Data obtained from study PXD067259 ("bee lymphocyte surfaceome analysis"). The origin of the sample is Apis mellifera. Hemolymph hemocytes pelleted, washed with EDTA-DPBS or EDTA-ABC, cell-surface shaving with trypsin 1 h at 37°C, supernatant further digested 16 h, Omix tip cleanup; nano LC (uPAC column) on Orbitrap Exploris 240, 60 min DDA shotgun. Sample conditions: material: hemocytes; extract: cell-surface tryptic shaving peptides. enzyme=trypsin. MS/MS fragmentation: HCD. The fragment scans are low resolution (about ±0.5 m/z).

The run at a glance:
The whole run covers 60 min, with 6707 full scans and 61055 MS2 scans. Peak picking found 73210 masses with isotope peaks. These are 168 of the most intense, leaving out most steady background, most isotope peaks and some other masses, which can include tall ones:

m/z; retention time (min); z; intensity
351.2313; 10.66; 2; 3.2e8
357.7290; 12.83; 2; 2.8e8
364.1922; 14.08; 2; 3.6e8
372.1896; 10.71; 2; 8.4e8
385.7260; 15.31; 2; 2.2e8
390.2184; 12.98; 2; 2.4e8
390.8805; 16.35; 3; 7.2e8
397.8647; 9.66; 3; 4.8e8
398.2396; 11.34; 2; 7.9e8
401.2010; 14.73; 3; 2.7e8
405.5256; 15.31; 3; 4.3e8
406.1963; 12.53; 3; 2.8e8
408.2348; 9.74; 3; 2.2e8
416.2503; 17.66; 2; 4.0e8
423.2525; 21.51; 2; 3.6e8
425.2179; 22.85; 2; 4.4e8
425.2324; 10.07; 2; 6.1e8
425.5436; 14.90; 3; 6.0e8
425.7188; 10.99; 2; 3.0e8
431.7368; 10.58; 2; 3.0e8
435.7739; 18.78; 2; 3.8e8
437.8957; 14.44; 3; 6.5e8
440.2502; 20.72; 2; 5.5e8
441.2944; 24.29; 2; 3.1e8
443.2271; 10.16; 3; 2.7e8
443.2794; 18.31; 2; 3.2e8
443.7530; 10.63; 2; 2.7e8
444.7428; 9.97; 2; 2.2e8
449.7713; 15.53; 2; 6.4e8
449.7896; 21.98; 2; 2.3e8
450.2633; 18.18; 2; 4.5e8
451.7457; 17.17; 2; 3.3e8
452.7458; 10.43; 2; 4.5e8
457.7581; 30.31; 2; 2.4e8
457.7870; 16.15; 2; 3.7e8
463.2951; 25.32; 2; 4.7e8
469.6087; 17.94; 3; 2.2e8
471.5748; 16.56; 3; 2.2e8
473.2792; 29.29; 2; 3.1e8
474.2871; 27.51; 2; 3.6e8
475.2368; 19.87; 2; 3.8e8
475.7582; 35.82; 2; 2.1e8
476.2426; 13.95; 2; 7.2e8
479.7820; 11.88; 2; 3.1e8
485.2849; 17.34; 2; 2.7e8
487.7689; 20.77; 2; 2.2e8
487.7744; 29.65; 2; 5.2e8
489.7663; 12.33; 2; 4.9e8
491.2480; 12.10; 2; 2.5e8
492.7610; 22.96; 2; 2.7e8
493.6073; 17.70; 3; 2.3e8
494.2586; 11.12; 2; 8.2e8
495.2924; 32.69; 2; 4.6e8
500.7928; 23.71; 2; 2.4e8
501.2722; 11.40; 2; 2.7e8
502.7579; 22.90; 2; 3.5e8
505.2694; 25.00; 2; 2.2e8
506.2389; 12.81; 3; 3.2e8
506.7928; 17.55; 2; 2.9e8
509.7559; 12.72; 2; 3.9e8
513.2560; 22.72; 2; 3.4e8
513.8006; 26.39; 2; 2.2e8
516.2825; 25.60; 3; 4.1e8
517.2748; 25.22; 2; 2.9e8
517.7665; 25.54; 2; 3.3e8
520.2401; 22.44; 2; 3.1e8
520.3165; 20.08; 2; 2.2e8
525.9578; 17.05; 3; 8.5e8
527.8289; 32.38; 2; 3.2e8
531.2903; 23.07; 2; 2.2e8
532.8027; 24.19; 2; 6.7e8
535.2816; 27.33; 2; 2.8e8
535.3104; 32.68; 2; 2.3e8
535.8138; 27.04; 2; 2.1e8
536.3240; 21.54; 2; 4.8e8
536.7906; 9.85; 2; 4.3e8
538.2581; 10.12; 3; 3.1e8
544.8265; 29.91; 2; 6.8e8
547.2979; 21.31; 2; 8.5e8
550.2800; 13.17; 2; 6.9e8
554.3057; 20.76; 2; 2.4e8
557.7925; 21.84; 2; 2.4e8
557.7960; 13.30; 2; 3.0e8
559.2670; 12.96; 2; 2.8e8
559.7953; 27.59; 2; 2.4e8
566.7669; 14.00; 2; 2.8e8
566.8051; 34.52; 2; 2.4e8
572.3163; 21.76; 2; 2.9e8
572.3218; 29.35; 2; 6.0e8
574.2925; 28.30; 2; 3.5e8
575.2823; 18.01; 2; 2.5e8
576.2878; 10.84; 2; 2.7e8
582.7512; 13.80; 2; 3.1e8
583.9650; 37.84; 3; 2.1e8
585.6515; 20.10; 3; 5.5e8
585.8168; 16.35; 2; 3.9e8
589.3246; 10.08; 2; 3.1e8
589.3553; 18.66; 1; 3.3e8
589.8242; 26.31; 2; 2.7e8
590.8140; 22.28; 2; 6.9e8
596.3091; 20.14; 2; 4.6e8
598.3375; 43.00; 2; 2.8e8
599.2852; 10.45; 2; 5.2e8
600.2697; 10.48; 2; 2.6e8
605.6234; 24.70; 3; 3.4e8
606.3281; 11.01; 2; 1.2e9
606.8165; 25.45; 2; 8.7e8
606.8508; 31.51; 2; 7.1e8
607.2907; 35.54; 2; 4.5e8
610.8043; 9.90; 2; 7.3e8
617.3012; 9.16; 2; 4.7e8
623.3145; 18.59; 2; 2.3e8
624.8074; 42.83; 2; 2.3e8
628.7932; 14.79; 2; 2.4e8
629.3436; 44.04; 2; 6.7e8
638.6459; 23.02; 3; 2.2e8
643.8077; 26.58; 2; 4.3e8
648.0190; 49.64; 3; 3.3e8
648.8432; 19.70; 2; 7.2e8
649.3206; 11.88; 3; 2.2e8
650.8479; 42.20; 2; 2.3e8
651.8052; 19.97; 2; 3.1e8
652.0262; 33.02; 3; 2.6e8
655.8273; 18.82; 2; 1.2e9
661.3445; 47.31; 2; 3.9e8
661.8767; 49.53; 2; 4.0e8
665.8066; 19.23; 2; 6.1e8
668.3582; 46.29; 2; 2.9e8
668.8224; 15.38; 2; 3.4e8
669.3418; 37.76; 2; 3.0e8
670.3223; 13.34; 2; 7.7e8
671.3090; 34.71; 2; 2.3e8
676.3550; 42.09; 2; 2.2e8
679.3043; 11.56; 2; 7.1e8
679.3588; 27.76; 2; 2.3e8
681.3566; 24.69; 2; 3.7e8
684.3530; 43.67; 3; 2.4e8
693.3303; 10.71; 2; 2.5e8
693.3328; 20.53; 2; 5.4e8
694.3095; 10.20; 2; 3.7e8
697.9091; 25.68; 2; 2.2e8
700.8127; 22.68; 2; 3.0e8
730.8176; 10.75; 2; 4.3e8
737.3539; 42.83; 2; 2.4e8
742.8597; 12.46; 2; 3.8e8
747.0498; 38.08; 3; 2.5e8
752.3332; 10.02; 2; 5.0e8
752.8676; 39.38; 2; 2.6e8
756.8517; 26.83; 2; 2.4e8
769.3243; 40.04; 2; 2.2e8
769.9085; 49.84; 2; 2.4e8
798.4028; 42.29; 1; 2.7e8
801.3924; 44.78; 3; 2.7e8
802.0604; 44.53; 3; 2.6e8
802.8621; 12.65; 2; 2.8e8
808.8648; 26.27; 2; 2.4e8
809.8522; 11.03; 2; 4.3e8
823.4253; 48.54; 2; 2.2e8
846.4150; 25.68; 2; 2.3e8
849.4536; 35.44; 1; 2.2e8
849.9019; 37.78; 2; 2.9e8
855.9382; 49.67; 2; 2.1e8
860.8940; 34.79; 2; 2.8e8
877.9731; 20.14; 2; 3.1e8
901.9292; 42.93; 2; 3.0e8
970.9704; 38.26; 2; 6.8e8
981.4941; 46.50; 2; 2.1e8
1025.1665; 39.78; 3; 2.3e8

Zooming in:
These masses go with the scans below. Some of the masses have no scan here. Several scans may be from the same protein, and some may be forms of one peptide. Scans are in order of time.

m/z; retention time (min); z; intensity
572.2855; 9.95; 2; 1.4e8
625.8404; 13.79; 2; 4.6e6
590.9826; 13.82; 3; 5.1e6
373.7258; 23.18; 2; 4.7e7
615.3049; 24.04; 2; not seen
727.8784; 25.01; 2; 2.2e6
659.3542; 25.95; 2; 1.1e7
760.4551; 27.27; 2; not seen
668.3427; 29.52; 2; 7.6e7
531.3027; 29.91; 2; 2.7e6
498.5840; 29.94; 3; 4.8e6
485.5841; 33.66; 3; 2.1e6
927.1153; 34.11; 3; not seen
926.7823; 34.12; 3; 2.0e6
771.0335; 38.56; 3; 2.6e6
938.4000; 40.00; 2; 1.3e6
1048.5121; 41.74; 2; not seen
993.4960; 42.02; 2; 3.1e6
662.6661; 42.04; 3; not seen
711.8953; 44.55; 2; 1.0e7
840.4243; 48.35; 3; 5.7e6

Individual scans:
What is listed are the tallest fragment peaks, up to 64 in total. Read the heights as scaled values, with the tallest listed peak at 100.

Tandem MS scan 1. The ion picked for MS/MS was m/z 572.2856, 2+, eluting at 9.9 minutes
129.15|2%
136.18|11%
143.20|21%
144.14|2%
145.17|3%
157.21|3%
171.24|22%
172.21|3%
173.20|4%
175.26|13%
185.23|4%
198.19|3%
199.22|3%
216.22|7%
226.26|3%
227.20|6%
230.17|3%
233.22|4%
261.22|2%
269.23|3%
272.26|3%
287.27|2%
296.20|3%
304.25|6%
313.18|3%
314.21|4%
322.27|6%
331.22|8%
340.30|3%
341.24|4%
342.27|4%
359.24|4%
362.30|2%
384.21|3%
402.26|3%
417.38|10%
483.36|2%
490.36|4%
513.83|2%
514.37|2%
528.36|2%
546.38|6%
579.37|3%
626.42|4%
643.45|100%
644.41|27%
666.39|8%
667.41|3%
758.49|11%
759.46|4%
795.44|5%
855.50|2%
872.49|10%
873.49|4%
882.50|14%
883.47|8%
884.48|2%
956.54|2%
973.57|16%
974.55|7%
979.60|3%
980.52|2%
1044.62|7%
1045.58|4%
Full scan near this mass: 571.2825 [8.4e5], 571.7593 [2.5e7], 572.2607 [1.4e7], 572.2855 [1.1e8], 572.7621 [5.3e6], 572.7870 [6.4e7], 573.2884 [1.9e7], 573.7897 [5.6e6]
Sequence: VATNDPEIER
Posterior probability: 0.99
Source protein: Microsomal glutathione S-transferase 1 (410837, A0A7M7R8B9)
Assignments:
- a2, 143.20
- y1-H2O, 157.21
- b2, 171.24
- y1, 175.26
- b3, 272.26
- y2-NH3, 287.27
- y2, 304.25
- y5++, 322.27
- y3, 417.38
- b5-H2O, 483.36
- y4-H2O, 528.36
- y4, 546.38
- y5-NH3, 626.42
- y5, 643.45
- y5 isotope, 644.41
- y6, 758.49
- y6 isotope, 759.46
- y7-NH3, 855.50
- y7, 872.49
- y7 isotope, 873.49
- y8-NH3, 956.54
- y8, 973.57
- y8 isotope, 974.55
- y9, 1044.62
- y9 isotope, 1045.58

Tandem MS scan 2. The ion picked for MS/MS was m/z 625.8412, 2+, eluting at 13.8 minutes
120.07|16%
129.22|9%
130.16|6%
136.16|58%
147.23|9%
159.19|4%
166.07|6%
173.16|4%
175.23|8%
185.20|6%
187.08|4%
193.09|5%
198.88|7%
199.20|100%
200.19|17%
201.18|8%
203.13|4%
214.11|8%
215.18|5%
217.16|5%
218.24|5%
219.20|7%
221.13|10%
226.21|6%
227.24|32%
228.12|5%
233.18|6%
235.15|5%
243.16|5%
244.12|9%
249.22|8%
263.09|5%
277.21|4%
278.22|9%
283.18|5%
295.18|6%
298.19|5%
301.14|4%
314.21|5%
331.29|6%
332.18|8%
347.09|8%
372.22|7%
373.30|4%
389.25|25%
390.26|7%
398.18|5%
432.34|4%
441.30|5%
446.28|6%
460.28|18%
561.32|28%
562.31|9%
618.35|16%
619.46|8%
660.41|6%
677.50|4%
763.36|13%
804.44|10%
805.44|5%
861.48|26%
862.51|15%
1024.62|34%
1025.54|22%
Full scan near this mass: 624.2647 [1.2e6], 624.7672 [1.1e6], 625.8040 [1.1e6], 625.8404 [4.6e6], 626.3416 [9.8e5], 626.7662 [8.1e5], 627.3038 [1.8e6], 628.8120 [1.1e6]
Sequence: IIYGGSVTAGNAK
Posterior probability: 0.99
Source protein: Triosephosphate isomerase (Tpi, A4ZXC4)
Assignments:
- y1-H2O, 129.22
- imm. Y, 136.16
- y1, 147.23
- a2, 199.20
- y2, 218.24
- b2, 227.24
- y3-H2O, 314.21
- y3, 332.18
- y4, 389.25
- b3, 390.26
- y5, 460.28
- y6, 561.32
- y6 isotope, 562.31
- y7, 660.41
- y9, 804.44
- y9 isotope, 805.44
- y10, 861.48
- b9, 862.51
- y11, 1024.62
- y11 isotope, 1025.54

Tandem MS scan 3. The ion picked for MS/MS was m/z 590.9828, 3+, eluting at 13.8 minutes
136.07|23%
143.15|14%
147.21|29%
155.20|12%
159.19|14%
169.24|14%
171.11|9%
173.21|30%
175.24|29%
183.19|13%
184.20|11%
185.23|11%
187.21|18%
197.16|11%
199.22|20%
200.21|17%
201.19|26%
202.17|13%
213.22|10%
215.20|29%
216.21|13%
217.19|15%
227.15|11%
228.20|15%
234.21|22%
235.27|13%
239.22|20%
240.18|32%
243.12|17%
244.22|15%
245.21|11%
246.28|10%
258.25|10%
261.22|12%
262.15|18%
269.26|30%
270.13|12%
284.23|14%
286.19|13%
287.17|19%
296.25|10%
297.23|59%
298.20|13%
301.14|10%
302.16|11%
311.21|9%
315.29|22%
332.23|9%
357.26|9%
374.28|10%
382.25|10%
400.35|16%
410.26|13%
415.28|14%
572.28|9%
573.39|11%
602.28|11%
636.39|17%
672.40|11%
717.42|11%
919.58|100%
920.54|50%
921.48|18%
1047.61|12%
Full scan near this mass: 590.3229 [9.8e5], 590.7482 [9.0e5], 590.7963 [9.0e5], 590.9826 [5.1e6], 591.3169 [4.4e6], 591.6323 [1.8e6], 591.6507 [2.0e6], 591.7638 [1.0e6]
Sequence: GGSILPAQKPADTTTASR
Posterior probability: 0.99
Source protein: Lysosomal alpha-glucosidase (LOC409365, A0A7M7R5S0)
Assignments:
- y1, 175.24
- y2, 262.15
- b4-H2O, 297.23
- b4, 315.29
- a5, 400.35
- y6, 636.39
- y13++, 672.40
- y9, 919.58
- y9 isotope, 920.54
- y10, 1047.61

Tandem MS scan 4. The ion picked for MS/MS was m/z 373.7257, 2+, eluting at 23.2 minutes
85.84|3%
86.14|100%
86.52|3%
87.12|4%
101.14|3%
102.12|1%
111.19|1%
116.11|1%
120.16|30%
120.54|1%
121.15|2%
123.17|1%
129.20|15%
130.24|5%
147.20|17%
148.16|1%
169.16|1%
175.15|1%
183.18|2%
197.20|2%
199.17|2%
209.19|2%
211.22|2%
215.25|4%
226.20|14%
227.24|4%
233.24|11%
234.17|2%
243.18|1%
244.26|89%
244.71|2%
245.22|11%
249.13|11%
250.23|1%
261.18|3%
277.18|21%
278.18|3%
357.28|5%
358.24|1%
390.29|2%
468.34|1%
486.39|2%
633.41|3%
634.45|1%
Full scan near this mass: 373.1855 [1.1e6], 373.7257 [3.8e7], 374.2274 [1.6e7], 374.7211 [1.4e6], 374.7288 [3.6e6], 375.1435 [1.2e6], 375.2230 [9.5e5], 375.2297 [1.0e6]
Sequence: no peptide assigned

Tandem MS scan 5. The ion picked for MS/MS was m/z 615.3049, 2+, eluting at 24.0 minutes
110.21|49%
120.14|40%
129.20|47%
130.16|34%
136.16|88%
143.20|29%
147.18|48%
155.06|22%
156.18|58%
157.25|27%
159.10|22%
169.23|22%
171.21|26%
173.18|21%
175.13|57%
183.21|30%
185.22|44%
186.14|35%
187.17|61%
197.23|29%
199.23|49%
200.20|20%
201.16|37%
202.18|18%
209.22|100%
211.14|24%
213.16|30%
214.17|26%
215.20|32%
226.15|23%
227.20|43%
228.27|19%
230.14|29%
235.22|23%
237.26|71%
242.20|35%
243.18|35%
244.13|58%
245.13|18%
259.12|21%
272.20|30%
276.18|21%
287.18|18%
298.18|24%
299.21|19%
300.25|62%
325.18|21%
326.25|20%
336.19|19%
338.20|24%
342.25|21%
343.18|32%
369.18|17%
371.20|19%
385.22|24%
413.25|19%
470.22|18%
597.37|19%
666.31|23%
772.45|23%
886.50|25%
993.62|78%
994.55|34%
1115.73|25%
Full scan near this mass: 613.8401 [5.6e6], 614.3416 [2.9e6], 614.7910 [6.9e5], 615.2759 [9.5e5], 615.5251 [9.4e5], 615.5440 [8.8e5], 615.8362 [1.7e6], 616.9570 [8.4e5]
Sequence: no peptide assigned

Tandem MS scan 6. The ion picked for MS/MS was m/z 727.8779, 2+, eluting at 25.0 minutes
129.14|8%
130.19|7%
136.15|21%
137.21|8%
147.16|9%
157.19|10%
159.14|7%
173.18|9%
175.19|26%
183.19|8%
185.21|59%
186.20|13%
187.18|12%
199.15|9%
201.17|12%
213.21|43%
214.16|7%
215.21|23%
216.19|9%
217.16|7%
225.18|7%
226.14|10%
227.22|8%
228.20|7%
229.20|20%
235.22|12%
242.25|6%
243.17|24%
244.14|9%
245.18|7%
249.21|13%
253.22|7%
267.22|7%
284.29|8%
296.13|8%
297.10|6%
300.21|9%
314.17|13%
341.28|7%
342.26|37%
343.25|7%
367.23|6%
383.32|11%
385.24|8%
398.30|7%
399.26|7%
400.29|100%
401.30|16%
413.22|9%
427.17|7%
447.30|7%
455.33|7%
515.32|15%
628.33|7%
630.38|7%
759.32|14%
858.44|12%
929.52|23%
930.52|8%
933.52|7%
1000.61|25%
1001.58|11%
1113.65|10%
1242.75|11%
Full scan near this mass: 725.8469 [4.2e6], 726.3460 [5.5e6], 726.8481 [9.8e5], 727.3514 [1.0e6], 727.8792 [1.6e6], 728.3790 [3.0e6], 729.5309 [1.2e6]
Sequence: IVELAAVEDDPQR
Posterior probability: 0.99
Source protein: UDP-glucuronic acid decarboxylase 1 (410234, A0A7M7IHP6)
Assignments:
- y1-H2O, 157.19
- y1, 175.19
- a2, 185.21
- b2, 213.21
- a3, 314.17
- b3, 342.26
- y3-NH3, 383.32
- y3, 400.29
- y3 isotope, 401.30
- b4, 455.33
- y4, 515.32
- y5, 630.38
- y6, 759.32
- y7, 858.44
- y8, 929.52
- y8 isotope, 930.52
- y9, 1000.61
- y9 isotope, 1001.58
- y10, 1113.65
- y11, 1242.75

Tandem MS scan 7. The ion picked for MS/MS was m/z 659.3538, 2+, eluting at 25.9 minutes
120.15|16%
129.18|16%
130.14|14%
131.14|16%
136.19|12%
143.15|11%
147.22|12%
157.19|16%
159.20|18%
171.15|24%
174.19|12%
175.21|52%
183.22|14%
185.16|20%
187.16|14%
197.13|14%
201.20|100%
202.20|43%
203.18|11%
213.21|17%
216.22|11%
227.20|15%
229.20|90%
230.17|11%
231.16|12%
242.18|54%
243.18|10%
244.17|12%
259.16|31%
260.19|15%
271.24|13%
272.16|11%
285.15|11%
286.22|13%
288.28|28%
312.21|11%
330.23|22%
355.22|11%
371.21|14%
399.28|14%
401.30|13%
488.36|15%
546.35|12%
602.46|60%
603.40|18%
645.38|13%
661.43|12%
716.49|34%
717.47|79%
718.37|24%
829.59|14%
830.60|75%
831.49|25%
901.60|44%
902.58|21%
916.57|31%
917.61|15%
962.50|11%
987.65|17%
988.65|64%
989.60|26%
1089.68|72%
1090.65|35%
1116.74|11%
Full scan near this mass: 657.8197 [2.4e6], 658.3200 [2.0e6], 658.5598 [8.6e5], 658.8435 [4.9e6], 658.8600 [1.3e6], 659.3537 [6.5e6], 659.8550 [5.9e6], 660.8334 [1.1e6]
Sequence: VETSAIDNSILR
Posterior probability: 0.99
Source protein: Lysosomal alpha-glucosidase (LOC409365, A0A7M7R5S0)
Assignments:
- y1-H2O, 157.19
- y1, 175.21
- a2, 201.20
- b2, 229.20
- y2-NH3, 271.24
- y2, 288.28
- b3-H2O, 312.21
- b3, 330.23
- b4-H2O, 399.28
- y3, 401.30
- b5 or y4, 488.36
- y5, 602.46
- y5 isotope, 603.40
- b7, 716.49
- y6, 717.47
- y6 isotope, 718.37
- y7, 830.60
- y7 isotope, 831.49
- y8, 901.60
- y8 isotope, 902.58
- y9, 988.65
- y9 isotope, 989.60
- y10, 1089.68
- y10 isotope, 1090.65

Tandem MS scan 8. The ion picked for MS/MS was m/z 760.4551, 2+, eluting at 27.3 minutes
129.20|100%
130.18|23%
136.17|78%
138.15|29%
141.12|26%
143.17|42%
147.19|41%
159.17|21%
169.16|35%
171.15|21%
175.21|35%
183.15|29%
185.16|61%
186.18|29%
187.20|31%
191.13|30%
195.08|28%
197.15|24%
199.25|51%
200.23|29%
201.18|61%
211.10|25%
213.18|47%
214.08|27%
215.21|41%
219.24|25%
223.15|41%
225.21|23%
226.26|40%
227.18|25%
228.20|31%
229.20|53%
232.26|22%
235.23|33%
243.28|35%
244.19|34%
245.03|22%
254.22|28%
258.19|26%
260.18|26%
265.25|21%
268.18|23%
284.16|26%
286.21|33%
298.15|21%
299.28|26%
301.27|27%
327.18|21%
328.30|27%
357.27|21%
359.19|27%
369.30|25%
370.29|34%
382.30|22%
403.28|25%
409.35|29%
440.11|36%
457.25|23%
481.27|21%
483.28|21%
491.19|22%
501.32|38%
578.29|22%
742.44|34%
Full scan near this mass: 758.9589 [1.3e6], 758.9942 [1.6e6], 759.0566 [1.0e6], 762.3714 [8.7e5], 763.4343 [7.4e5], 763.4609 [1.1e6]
Sequence: no confident match

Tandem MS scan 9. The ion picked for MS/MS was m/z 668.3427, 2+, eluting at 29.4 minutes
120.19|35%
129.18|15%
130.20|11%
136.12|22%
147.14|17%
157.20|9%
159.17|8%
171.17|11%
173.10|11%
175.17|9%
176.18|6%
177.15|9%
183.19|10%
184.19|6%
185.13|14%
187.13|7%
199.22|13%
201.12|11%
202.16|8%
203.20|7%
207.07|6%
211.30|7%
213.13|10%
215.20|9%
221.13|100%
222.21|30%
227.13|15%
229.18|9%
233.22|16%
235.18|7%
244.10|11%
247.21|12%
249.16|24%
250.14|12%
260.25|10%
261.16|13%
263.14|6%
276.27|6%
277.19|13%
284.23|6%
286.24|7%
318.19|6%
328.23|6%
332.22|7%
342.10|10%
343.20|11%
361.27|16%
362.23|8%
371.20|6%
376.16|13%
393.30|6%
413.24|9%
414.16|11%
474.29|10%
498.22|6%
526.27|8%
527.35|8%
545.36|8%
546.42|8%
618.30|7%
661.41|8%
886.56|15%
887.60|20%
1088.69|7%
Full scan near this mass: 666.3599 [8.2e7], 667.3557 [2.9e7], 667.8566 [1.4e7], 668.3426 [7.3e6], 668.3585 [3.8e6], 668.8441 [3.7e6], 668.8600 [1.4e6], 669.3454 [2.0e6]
Sequence: TFSNPEDAITLK
Posterior probability: 0.99
Source protein: Microsomal glutathione S-transferase 1 (410837, A0A7M7R8B9)
Assignments:
- imm. F, 120.19
- y1-H2O, 129.18
- y1, 147.14
- a2, 221.13
- b2, 249.16
- y2, 260.25
- b3-H2O, 318.19
- y3-H2O, 343.20
- y3, 361.27
- y4, 474.29
- y5-H2O, 527.35
- y5, 545.36
- y8, 886.56

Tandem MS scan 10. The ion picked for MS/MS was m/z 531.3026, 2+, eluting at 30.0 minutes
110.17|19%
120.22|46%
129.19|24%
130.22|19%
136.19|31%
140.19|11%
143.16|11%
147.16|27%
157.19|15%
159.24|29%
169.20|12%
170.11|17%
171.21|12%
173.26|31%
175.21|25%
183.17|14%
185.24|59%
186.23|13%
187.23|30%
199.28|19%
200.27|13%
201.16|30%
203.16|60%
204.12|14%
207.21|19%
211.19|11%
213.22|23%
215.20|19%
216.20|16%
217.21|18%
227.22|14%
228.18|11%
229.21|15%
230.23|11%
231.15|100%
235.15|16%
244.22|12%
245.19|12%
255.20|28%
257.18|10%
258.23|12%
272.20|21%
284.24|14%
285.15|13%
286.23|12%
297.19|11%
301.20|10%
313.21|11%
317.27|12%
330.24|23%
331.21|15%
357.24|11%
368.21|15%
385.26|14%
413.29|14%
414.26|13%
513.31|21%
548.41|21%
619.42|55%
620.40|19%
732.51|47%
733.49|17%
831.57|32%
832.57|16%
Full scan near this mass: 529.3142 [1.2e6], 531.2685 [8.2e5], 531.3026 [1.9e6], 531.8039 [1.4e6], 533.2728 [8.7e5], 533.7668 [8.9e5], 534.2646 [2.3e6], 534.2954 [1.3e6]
Sequence: TEVIAYLPR
Posterior probability: 0.99
Source protein: Lysosomal alpha-glucosidase (LOC409365, A0A7M7R5S0)
Assignments:
- imm. Y, 136.19
- y1-H2O, 157.19
- y1, 175.21
- a2, 203.16
- b2-H2O, 213.22
- b2, 231.15
- y2-NH3, 255.20
- y2, 272.20
- b3, 330.24
- y3, 385.26
- y4, 548.41
- y5, 619.42
- y5 isotope, 620.40
- y6, 732.51
- y6 isotope, 733.49
- y7, 831.57
- y7 isotope, 832.57

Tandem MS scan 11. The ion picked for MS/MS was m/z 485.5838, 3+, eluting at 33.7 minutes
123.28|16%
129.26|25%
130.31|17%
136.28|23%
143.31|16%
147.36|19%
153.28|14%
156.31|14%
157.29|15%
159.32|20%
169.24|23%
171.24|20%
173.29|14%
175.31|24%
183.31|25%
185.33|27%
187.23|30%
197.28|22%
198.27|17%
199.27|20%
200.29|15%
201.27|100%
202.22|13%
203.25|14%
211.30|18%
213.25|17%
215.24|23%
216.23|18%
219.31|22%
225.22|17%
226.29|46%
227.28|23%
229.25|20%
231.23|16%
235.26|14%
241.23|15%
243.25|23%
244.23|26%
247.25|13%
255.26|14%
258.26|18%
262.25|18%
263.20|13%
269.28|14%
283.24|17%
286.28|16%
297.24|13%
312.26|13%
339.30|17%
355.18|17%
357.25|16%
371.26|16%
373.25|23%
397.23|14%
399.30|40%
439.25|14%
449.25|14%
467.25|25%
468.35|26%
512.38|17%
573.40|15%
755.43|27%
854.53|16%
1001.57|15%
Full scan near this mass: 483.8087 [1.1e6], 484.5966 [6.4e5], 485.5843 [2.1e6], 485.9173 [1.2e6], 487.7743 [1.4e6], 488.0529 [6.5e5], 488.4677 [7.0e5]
Sequence: DLPQFVNEIHSR
Posterior probability: 0.99
Source protein: Lysosomal alpha-glucosidase (LOC409365, A0A7M7R5S0)
Assignments:
- y1, 175.31
- a2, 201.27
- b2, 229.25
- y2-H2O, 244.23
- y2, 262.25
- y3, 399.30
- y4, 512.38
- y6, 755.43
- y7, 854.53
- y8, 1001.57

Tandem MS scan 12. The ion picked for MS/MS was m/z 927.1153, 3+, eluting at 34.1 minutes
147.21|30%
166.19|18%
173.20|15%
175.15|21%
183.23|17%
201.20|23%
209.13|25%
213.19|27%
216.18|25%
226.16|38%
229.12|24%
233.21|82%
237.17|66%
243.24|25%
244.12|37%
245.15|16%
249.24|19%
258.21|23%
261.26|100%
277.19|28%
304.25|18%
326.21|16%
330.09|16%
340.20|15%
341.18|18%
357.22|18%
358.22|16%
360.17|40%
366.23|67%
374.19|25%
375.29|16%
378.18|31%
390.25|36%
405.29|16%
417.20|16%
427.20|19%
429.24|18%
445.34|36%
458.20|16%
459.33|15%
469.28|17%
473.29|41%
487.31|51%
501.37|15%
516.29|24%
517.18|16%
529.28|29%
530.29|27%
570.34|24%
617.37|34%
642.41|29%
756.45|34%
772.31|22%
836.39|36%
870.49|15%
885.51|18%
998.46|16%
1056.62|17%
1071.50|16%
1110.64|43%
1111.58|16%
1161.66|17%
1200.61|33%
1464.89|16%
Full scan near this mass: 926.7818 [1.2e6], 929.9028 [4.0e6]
Sequence: VHEYINNQQSQEFTSNEITAAINK picked at isotope +1
Posterior probability: 0.98
Source protein: DNA replication licensing factor MCM3 (552642, A0A7M7RB78)
Assignments:
- y1, 147.21
- a2, 209.13
- b2, 237.17
- y2-H2O, 243.24
- y2, 261.26
- y3-NH3, 357.22
- b3, 366.23
- y3, 374.19
- y4, 445.34
- y9++, 487.31
- y5, 516.29
- b4, 529.28
- y6, 617.37
- b5, 642.41
- b6, 756.45
- b7, 870.49
- b8, 998.46
- y11, 1161.66

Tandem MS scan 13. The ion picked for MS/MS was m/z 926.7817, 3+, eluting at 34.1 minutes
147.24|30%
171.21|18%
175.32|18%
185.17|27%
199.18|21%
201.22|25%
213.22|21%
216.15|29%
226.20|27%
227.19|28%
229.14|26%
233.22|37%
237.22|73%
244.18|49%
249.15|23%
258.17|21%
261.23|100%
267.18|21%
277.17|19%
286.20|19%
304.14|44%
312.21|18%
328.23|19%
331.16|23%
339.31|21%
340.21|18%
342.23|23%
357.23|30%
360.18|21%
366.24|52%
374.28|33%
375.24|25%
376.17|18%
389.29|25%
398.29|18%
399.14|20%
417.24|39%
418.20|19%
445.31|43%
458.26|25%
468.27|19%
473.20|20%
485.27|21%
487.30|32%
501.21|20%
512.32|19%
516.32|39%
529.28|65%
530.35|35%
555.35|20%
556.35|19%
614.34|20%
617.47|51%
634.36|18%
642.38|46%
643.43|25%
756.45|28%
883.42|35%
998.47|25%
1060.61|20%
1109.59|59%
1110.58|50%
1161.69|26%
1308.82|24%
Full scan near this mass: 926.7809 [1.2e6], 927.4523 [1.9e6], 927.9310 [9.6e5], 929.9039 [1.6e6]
Sequence: VHEYINNQQSQEFTSNEITAAINK
Posterior probability: 0.99
Source protein: DNA replication licensing factor MCM3 (552642, A0A7M7RB78)
Assignments:
- y1, 147.24
- b2, 237.22
- y2-NH3, 244.18
- y2, 261.23
- y3-NH3, 357.23
- b3, 366.24
- y3, 374.28
- y4, 445.31
- y9++, 487.30
- y5, 516.32
- b4, 529.28
- y6, 617.47
- b5, 642.38
- b5 isotope, 643.43
- b6, 756.45
- b8, 998.47
- y10, 1060.61
- b9-NH3, 1109.59
- b9-NH3 isotope, 1110.58
- y11, 1161.69
- y12, 1308.82

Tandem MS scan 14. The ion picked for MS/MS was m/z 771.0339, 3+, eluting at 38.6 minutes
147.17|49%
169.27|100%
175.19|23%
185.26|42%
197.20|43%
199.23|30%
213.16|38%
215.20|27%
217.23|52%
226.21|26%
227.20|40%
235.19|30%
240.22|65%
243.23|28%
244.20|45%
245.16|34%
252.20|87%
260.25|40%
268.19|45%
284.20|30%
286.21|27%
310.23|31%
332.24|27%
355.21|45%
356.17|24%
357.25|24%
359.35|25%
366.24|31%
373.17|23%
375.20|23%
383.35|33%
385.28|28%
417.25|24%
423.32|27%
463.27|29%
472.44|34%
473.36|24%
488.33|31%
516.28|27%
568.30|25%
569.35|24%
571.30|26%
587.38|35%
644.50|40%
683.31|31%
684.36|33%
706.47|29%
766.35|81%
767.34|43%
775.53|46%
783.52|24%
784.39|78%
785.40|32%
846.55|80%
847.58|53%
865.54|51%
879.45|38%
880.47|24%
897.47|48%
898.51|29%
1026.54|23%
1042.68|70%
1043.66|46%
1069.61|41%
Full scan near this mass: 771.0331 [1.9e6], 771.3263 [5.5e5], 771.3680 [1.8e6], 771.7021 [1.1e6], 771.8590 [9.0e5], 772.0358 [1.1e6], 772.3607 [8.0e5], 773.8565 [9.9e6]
Sequence: NHNSDDTIEQDPVAMGDLVIK
Posterior probability: 0.99
Source protein: Lysosomal alpha-glucosidase (LOC409365, A0A7M7R5S0)
Assignments:
- y1, 147.17
- b4++, 227.20
- b2-NH3, 235.19
- y2-NH3, 243.23
- b2, 252.20
- y2, 260.25
- y3, 359.35
- b3, 366.24
- y4, 472.44
- b5, 568.30
- y5, 587.38
- y6, 644.50
- b6, 683.31
- b7-H2O, 766.35
- b7-H2O isotope, 767.34
- y7, 775.53
- b7, 784.39
- b7 isotope, 785.40
- y8, 846.55
- y8 isotope, 847.58
- b8-H2O, 879.45
- b8, 897.47
- b8 isotope, 898.51
- b9 or b19++, 1026.54
- y10, 1042.68
- y10 isotope, 1043.66

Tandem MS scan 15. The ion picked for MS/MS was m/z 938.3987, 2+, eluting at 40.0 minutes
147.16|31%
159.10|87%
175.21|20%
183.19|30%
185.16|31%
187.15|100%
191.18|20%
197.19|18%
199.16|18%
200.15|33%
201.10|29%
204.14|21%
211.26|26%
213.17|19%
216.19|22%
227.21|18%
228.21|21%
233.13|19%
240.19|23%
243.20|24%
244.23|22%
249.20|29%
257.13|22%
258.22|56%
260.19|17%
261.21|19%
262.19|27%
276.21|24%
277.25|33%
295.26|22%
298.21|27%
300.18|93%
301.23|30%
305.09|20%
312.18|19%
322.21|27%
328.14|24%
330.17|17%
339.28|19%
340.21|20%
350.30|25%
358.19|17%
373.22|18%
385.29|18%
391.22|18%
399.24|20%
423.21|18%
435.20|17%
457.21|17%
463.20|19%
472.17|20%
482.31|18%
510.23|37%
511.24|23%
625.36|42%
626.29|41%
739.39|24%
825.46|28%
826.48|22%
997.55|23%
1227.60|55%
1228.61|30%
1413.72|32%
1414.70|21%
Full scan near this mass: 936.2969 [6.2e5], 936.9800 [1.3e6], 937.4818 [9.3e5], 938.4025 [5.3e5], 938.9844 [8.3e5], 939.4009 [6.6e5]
Sequence: GELYWDDGDSLDSFEK
Posterior probability: 0.99
Source protein: Lysosomal alpha-glucosidase (LOC409365, A0A7M7R5S0)
Assignments:
- y1, 147.16
- b2, 187.15
- y2-H2O, 258.22
- y2, 276.21
- b3, 300.18
- y3, 423.21
- a4, 435.20
- b4, 463.20
- y4, 510.23
- y5, 625.36
- y7, 825.46
- y9, 997.55
- y11, 1227.60
- y11 isotope, 1228.61
- y12, 1413.72
- y12 isotope, 1414.70

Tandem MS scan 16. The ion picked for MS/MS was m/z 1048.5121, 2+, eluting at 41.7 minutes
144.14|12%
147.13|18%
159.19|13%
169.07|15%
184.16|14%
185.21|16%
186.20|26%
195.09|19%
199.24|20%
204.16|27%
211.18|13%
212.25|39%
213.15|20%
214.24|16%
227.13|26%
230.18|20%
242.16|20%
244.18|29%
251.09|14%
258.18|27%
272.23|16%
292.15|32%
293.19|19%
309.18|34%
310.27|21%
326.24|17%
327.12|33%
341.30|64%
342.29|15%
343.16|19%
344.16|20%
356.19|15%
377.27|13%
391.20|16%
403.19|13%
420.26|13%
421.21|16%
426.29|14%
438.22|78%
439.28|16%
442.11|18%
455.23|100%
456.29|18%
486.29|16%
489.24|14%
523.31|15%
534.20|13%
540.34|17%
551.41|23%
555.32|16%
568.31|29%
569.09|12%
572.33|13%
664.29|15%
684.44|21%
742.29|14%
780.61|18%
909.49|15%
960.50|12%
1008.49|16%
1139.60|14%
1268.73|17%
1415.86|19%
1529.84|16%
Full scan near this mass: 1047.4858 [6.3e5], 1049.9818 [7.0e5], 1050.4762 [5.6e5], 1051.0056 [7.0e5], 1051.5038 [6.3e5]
Sequence: NPDQILFEETETQIYQK
Posterior probability: 0.99
Source protein: DNA replication licensing factor MCM3 (552642, A0A7M7RB78)
Assignments:
- y1, 147.13
- a2, 184.16
- b2-NH3, 195.09
- b2, 212.25
- y2-NH3, 258.18
- b3-H2O, 309.18
- b3, 327.12
- y3-H2O, 420.26
- y3-NH3, 421.21
- y3, 438.22
- y3 isotope, 439.28
- b4, 455.23
- b4 isotope, 456.29
- a5, 540.34
- y4, 551.41
- b5, 568.31
- b6-NH3, 664.29
- y6, 780.61
- y7, 909.49
- y9, 1139.60
- y10, 1268.73

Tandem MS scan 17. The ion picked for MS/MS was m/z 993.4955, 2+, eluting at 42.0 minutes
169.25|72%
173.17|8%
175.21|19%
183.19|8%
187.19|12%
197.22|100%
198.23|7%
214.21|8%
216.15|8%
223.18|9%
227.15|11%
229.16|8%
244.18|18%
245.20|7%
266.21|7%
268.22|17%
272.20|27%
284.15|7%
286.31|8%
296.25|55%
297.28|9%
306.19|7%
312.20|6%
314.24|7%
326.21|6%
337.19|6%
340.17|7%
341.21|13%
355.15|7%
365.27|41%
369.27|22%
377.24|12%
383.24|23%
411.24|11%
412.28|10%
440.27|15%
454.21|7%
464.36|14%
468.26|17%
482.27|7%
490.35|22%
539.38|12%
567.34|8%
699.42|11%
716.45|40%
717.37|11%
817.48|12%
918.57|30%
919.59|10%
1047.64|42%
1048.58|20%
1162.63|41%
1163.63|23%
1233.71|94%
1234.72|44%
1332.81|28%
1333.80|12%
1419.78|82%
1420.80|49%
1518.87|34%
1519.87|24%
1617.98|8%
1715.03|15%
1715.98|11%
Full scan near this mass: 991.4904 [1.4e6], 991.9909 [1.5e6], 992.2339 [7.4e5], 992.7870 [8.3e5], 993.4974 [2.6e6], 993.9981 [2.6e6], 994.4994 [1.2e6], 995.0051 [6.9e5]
Sequence: DGVPVVSVADETTPELAMR
Posterior probability: 0.99
Source protein: Ragulator complex protein LAMTOR3-A (725855, A0A7M7G885)
Assignments:
- b2, 173.17
- y1, 175.21
- a3, 244.18
- b3, 272.20
- y2, 306.19
- a4, 341.21
- b4, 369.27
- y3, 377.24
- a5, 440.27
- b5, 468.26
- y4, 490.35
- a6, 539.38
- b6, 567.34
- y6-NH3, 699.42
- y6, 716.45
- y6 isotope, 717.37
- y7, 817.48
- y8, 918.57
- y8 isotope, 919.59
- y9, 1047.64
- y9 isotope, 1048.58
- y10, 1162.63
- y10 isotope, 1163.63
- y11, 1233.71
- y11 isotope, 1234.72
- y12, 1332.81
- y12 isotope, 1333.80
- y13, 1419.78
- y13 isotope, 1420.80
- y14, 1518.87
- y14 isotope, 1519.87
- y15, 1617.98
- y16, 1715.03
- y16 isotope, 1715.98

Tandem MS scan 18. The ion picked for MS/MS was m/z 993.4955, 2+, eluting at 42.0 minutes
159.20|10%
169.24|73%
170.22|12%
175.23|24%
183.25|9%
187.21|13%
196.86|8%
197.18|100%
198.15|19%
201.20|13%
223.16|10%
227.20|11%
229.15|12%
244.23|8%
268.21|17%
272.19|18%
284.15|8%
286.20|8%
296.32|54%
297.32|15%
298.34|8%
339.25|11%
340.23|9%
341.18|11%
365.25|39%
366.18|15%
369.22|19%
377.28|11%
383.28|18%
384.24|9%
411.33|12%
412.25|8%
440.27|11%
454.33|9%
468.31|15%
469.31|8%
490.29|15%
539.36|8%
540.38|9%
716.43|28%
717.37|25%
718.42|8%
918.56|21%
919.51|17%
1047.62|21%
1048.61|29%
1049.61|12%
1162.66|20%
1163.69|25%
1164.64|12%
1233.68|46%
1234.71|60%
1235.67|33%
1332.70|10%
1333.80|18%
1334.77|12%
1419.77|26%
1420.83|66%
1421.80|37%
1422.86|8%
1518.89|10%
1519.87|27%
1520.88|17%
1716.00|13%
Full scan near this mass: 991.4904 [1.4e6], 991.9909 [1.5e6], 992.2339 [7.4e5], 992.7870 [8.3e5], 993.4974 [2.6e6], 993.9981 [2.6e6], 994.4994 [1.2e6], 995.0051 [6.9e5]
Same precursor as scan 17 and at about the same time. Recurring here: that scan's y6, y8, y9, y10, y11, y12, y13 and y14.
Sequence: DGVPVVSVADETTPELAMR
Posterior probability: 0.99
Source protein: Ragulator complex protein LAMTOR3-A (725855, A0A7M7G885)
Assignments:
- y1, 175.23
- a3, 244.23
- b3, 272.19
- a4, 341.18
- b4, 369.22
- y3, 377.28
- a5, 440.27
- b5, 468.31
- y4, 490.29
- a6, 539.36
- y6, 716.43
- y8, 918.56
- y9, 1047.62
- y10, 1162.66
- y11, 1233.68
- y12, 1332.70
- y13, 1419.77
- y14, 1518.89

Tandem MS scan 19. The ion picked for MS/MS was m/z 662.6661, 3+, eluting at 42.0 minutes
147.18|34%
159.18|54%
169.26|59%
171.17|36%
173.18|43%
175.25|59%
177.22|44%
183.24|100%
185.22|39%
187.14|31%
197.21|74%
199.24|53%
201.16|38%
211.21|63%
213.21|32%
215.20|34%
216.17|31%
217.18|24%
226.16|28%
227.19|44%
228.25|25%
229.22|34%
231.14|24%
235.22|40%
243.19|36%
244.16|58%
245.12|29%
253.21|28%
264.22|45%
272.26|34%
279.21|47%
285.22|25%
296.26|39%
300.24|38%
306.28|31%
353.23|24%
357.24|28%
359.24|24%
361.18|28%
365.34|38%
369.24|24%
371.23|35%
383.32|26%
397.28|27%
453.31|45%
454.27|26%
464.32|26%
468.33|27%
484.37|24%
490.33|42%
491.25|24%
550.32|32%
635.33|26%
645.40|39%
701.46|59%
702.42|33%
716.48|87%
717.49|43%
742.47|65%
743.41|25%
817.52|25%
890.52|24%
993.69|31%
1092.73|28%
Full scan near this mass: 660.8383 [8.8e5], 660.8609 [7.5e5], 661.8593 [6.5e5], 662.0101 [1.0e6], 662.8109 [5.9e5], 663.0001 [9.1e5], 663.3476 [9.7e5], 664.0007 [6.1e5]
Same neutral mass as scan 17, in a different charge state and at about the same time. Shared peaks include that scan's b3, b4, b5, y1, y2, y4, y6 and y7.
Sequence: DGVPVVSVADETTPELAMR
Posterior probability: 0.99
Source protein: Ragulator complex protein LAMTOR3-A (725855, A0A7M7G885)
Assignments:
- b2, 173.18
- y1, 175.25
- a3, 244.16
- b3, 272.26
- y2, 306.28
- b4, 369.24
- b5, 468.33
- y4, 490.33
- y6, 716.48
- y6 isotope, 717.49
- y7, 817.52

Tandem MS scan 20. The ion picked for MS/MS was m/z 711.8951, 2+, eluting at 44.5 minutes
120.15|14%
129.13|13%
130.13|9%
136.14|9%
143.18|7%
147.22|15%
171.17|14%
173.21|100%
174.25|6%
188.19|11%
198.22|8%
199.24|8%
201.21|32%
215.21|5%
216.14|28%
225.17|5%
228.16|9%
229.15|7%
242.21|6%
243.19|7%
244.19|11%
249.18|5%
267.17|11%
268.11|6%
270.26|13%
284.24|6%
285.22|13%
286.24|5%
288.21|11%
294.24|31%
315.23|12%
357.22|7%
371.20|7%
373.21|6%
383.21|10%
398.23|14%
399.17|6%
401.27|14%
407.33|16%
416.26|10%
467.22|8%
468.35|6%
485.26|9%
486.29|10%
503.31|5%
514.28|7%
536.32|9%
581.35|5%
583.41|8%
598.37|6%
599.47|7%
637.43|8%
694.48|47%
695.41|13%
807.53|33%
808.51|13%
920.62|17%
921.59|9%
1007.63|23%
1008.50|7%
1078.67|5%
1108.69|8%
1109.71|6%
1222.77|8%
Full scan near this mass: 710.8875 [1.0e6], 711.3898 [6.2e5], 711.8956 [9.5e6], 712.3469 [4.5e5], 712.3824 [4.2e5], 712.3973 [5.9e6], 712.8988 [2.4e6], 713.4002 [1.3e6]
Sequence: SLNTSLIGTEIFK
Posterior probability: 0.99
Source protein: Microsomal glutathione S-transferase 1 (410837, A0A7M7R8B9)
Assignments:
- imm. F, 120.15
- y1-H2O, 129.13
- y1, 147.22
- a2, 173.21
- b2, 201.21
- y2, 294.24
- b3, 315.23
- b4-H2O, 398.23
- y3, 407.33
- b4, 416.26
- b5-H2O, 485.26
- b5-NH3, 486.29
- b5, 503.31
- y4, 536.32
- b6-H2O, 598.37
- b6-NH3, 599.47
- y5, 637.43
- y6, 694.48
- y6 isotope, 695.41
- y7, 807.53
- y7 isotope, 808.51
- y8, 920.62
- y8 isotope, 921.59
- y9, 1007.63
- y9 isotope, 1008.50
- y10, 1108.69
- y10 isotope, 1109.71
- y11, 1222.77

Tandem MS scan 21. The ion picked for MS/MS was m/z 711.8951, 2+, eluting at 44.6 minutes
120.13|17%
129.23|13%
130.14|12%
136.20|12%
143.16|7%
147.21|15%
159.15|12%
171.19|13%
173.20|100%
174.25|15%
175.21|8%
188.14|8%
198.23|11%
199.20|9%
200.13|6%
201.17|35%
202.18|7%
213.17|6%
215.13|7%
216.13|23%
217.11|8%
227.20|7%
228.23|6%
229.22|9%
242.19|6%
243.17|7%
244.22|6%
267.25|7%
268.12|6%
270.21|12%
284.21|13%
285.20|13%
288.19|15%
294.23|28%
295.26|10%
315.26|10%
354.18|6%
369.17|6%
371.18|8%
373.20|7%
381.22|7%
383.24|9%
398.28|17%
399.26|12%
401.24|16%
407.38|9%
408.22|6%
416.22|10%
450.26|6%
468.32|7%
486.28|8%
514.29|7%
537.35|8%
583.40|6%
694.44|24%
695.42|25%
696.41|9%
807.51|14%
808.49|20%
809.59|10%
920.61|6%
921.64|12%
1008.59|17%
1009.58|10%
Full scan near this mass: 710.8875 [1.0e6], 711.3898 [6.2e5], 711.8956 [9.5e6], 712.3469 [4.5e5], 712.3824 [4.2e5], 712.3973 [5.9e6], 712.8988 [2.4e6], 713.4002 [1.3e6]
Same precursor as scan 20 and at about the same time. The peaks in common include that scan's b3, b4, y1, y2, y3, y6, y7 and y8.
Sequence: SLNTSLIGTEIFK
Posterior probability: 0.99
Source protein: Microsomal glutathione S-transferase 1 (410837, A0A7M7R8B9)
Assignments:
- imm. F, 120.13
- y1-H2O, 129.23
- y1, 147.21
- a2, 173.20
- b2, 201.17
- y2, 294.23
- b3, 315.26
- b4-H2O, 398.28
- y3, 407.38
- b4, 416.22
- b5-NH3, 486.28
- y6, 694.44
- y7, 807.51
- y8, 920.61

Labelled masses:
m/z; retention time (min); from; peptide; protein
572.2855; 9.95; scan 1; VATNDPEIER; Microsomal glutathione S-transferase 1 (A0A7M7R8B9)
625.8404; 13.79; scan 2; IIYGGSVTAGNAK; Tpi
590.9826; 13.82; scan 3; GGSILPAQKPADTTTASR; Lysosomal alpha-glucosidase (A0A7M7R5S0)
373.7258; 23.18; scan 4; no label; -
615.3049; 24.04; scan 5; no label; -
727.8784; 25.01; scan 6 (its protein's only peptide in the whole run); IVELAAVEDDPQR; UDP-glucuronic acid decarboxylase 1 (A0A7M7IHP6) (rests on one peptide)
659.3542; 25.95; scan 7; VETSAIDNSILR; Lysosomal alpha-glucosidase (A0A7M7R5S0)
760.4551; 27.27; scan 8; no label; -
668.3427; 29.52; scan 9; TFSNPEDAITLK; Microsomal glutathione S-transferase 1 (A0A7M7R8B9)
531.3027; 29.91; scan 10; TEVIAYLPR; Lysosomal alpha-glucosidase (A0A7M7R5S0)
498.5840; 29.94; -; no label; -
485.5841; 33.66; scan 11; DLPQFVNEIHSR; Lysosomal alpha-glucosidase (A0A7M7R5S0)
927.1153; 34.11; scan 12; VHEYINNQQSQEFTSNEITAAINK picked at isotope +1; DNA replication licensing factor MCM3 (A0A7M7RB78)
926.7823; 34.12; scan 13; VHEYINNQQSQEFTSNEITAAINK; DNA replication licensing factor MCM3 (A0A7M7RB78)
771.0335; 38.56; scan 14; NHNSDDTIEQDPVAMGDLVIK; Lysosomal alpha-glucosidase (A0A7M7R5S0)
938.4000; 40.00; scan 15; GELYWDDGDSLDSFEK; Lysosomal alpha-glucosidase (A0A7M7R5S0)
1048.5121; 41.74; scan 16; NPDQILFEETETQIYQK; DNA replication licensing factor MCM3 (A0A7M7RB78)
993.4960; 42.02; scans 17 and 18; DGVPVVSVADETTPELAMR; Ragulator complex protein LAMTOR3-A (A0A7M7G885)
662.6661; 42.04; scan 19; DGVPVVSVADETTPELAMR; Ragulator complex protein LAMTOR3-A (A0A7M7G885)
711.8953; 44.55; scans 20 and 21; SLNTSLIGTEIFK; Microsomal glutathione S-transferase 1 (A0A7M7R8B9)
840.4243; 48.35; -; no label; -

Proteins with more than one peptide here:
- Scans 1, 9, 20 and 21: 3 peptides of Microsomal glutathione S-transferase 1 (410837, A0A7M7R8B9). These scans cover residues 2-14, 43-54 and 58-67 of its 149 residues.
- Scans 3, 7, 10, 11, 14 and 15: 6 peptides of Lysosomal alpha-glucosidase (LOC409365, A0A7M7R5S0). These scans cover residues 199-210, 458-469, 710-730, 798-806, 840-857 and 875-890 of its 976 residues.
- Scans 12, 13 and 16: 2 peptides of DNA replication licensing factor MCM3 (552642, A0A7M7RB78). These scans cover residues 528-544 and 776-799 of its 816 residues.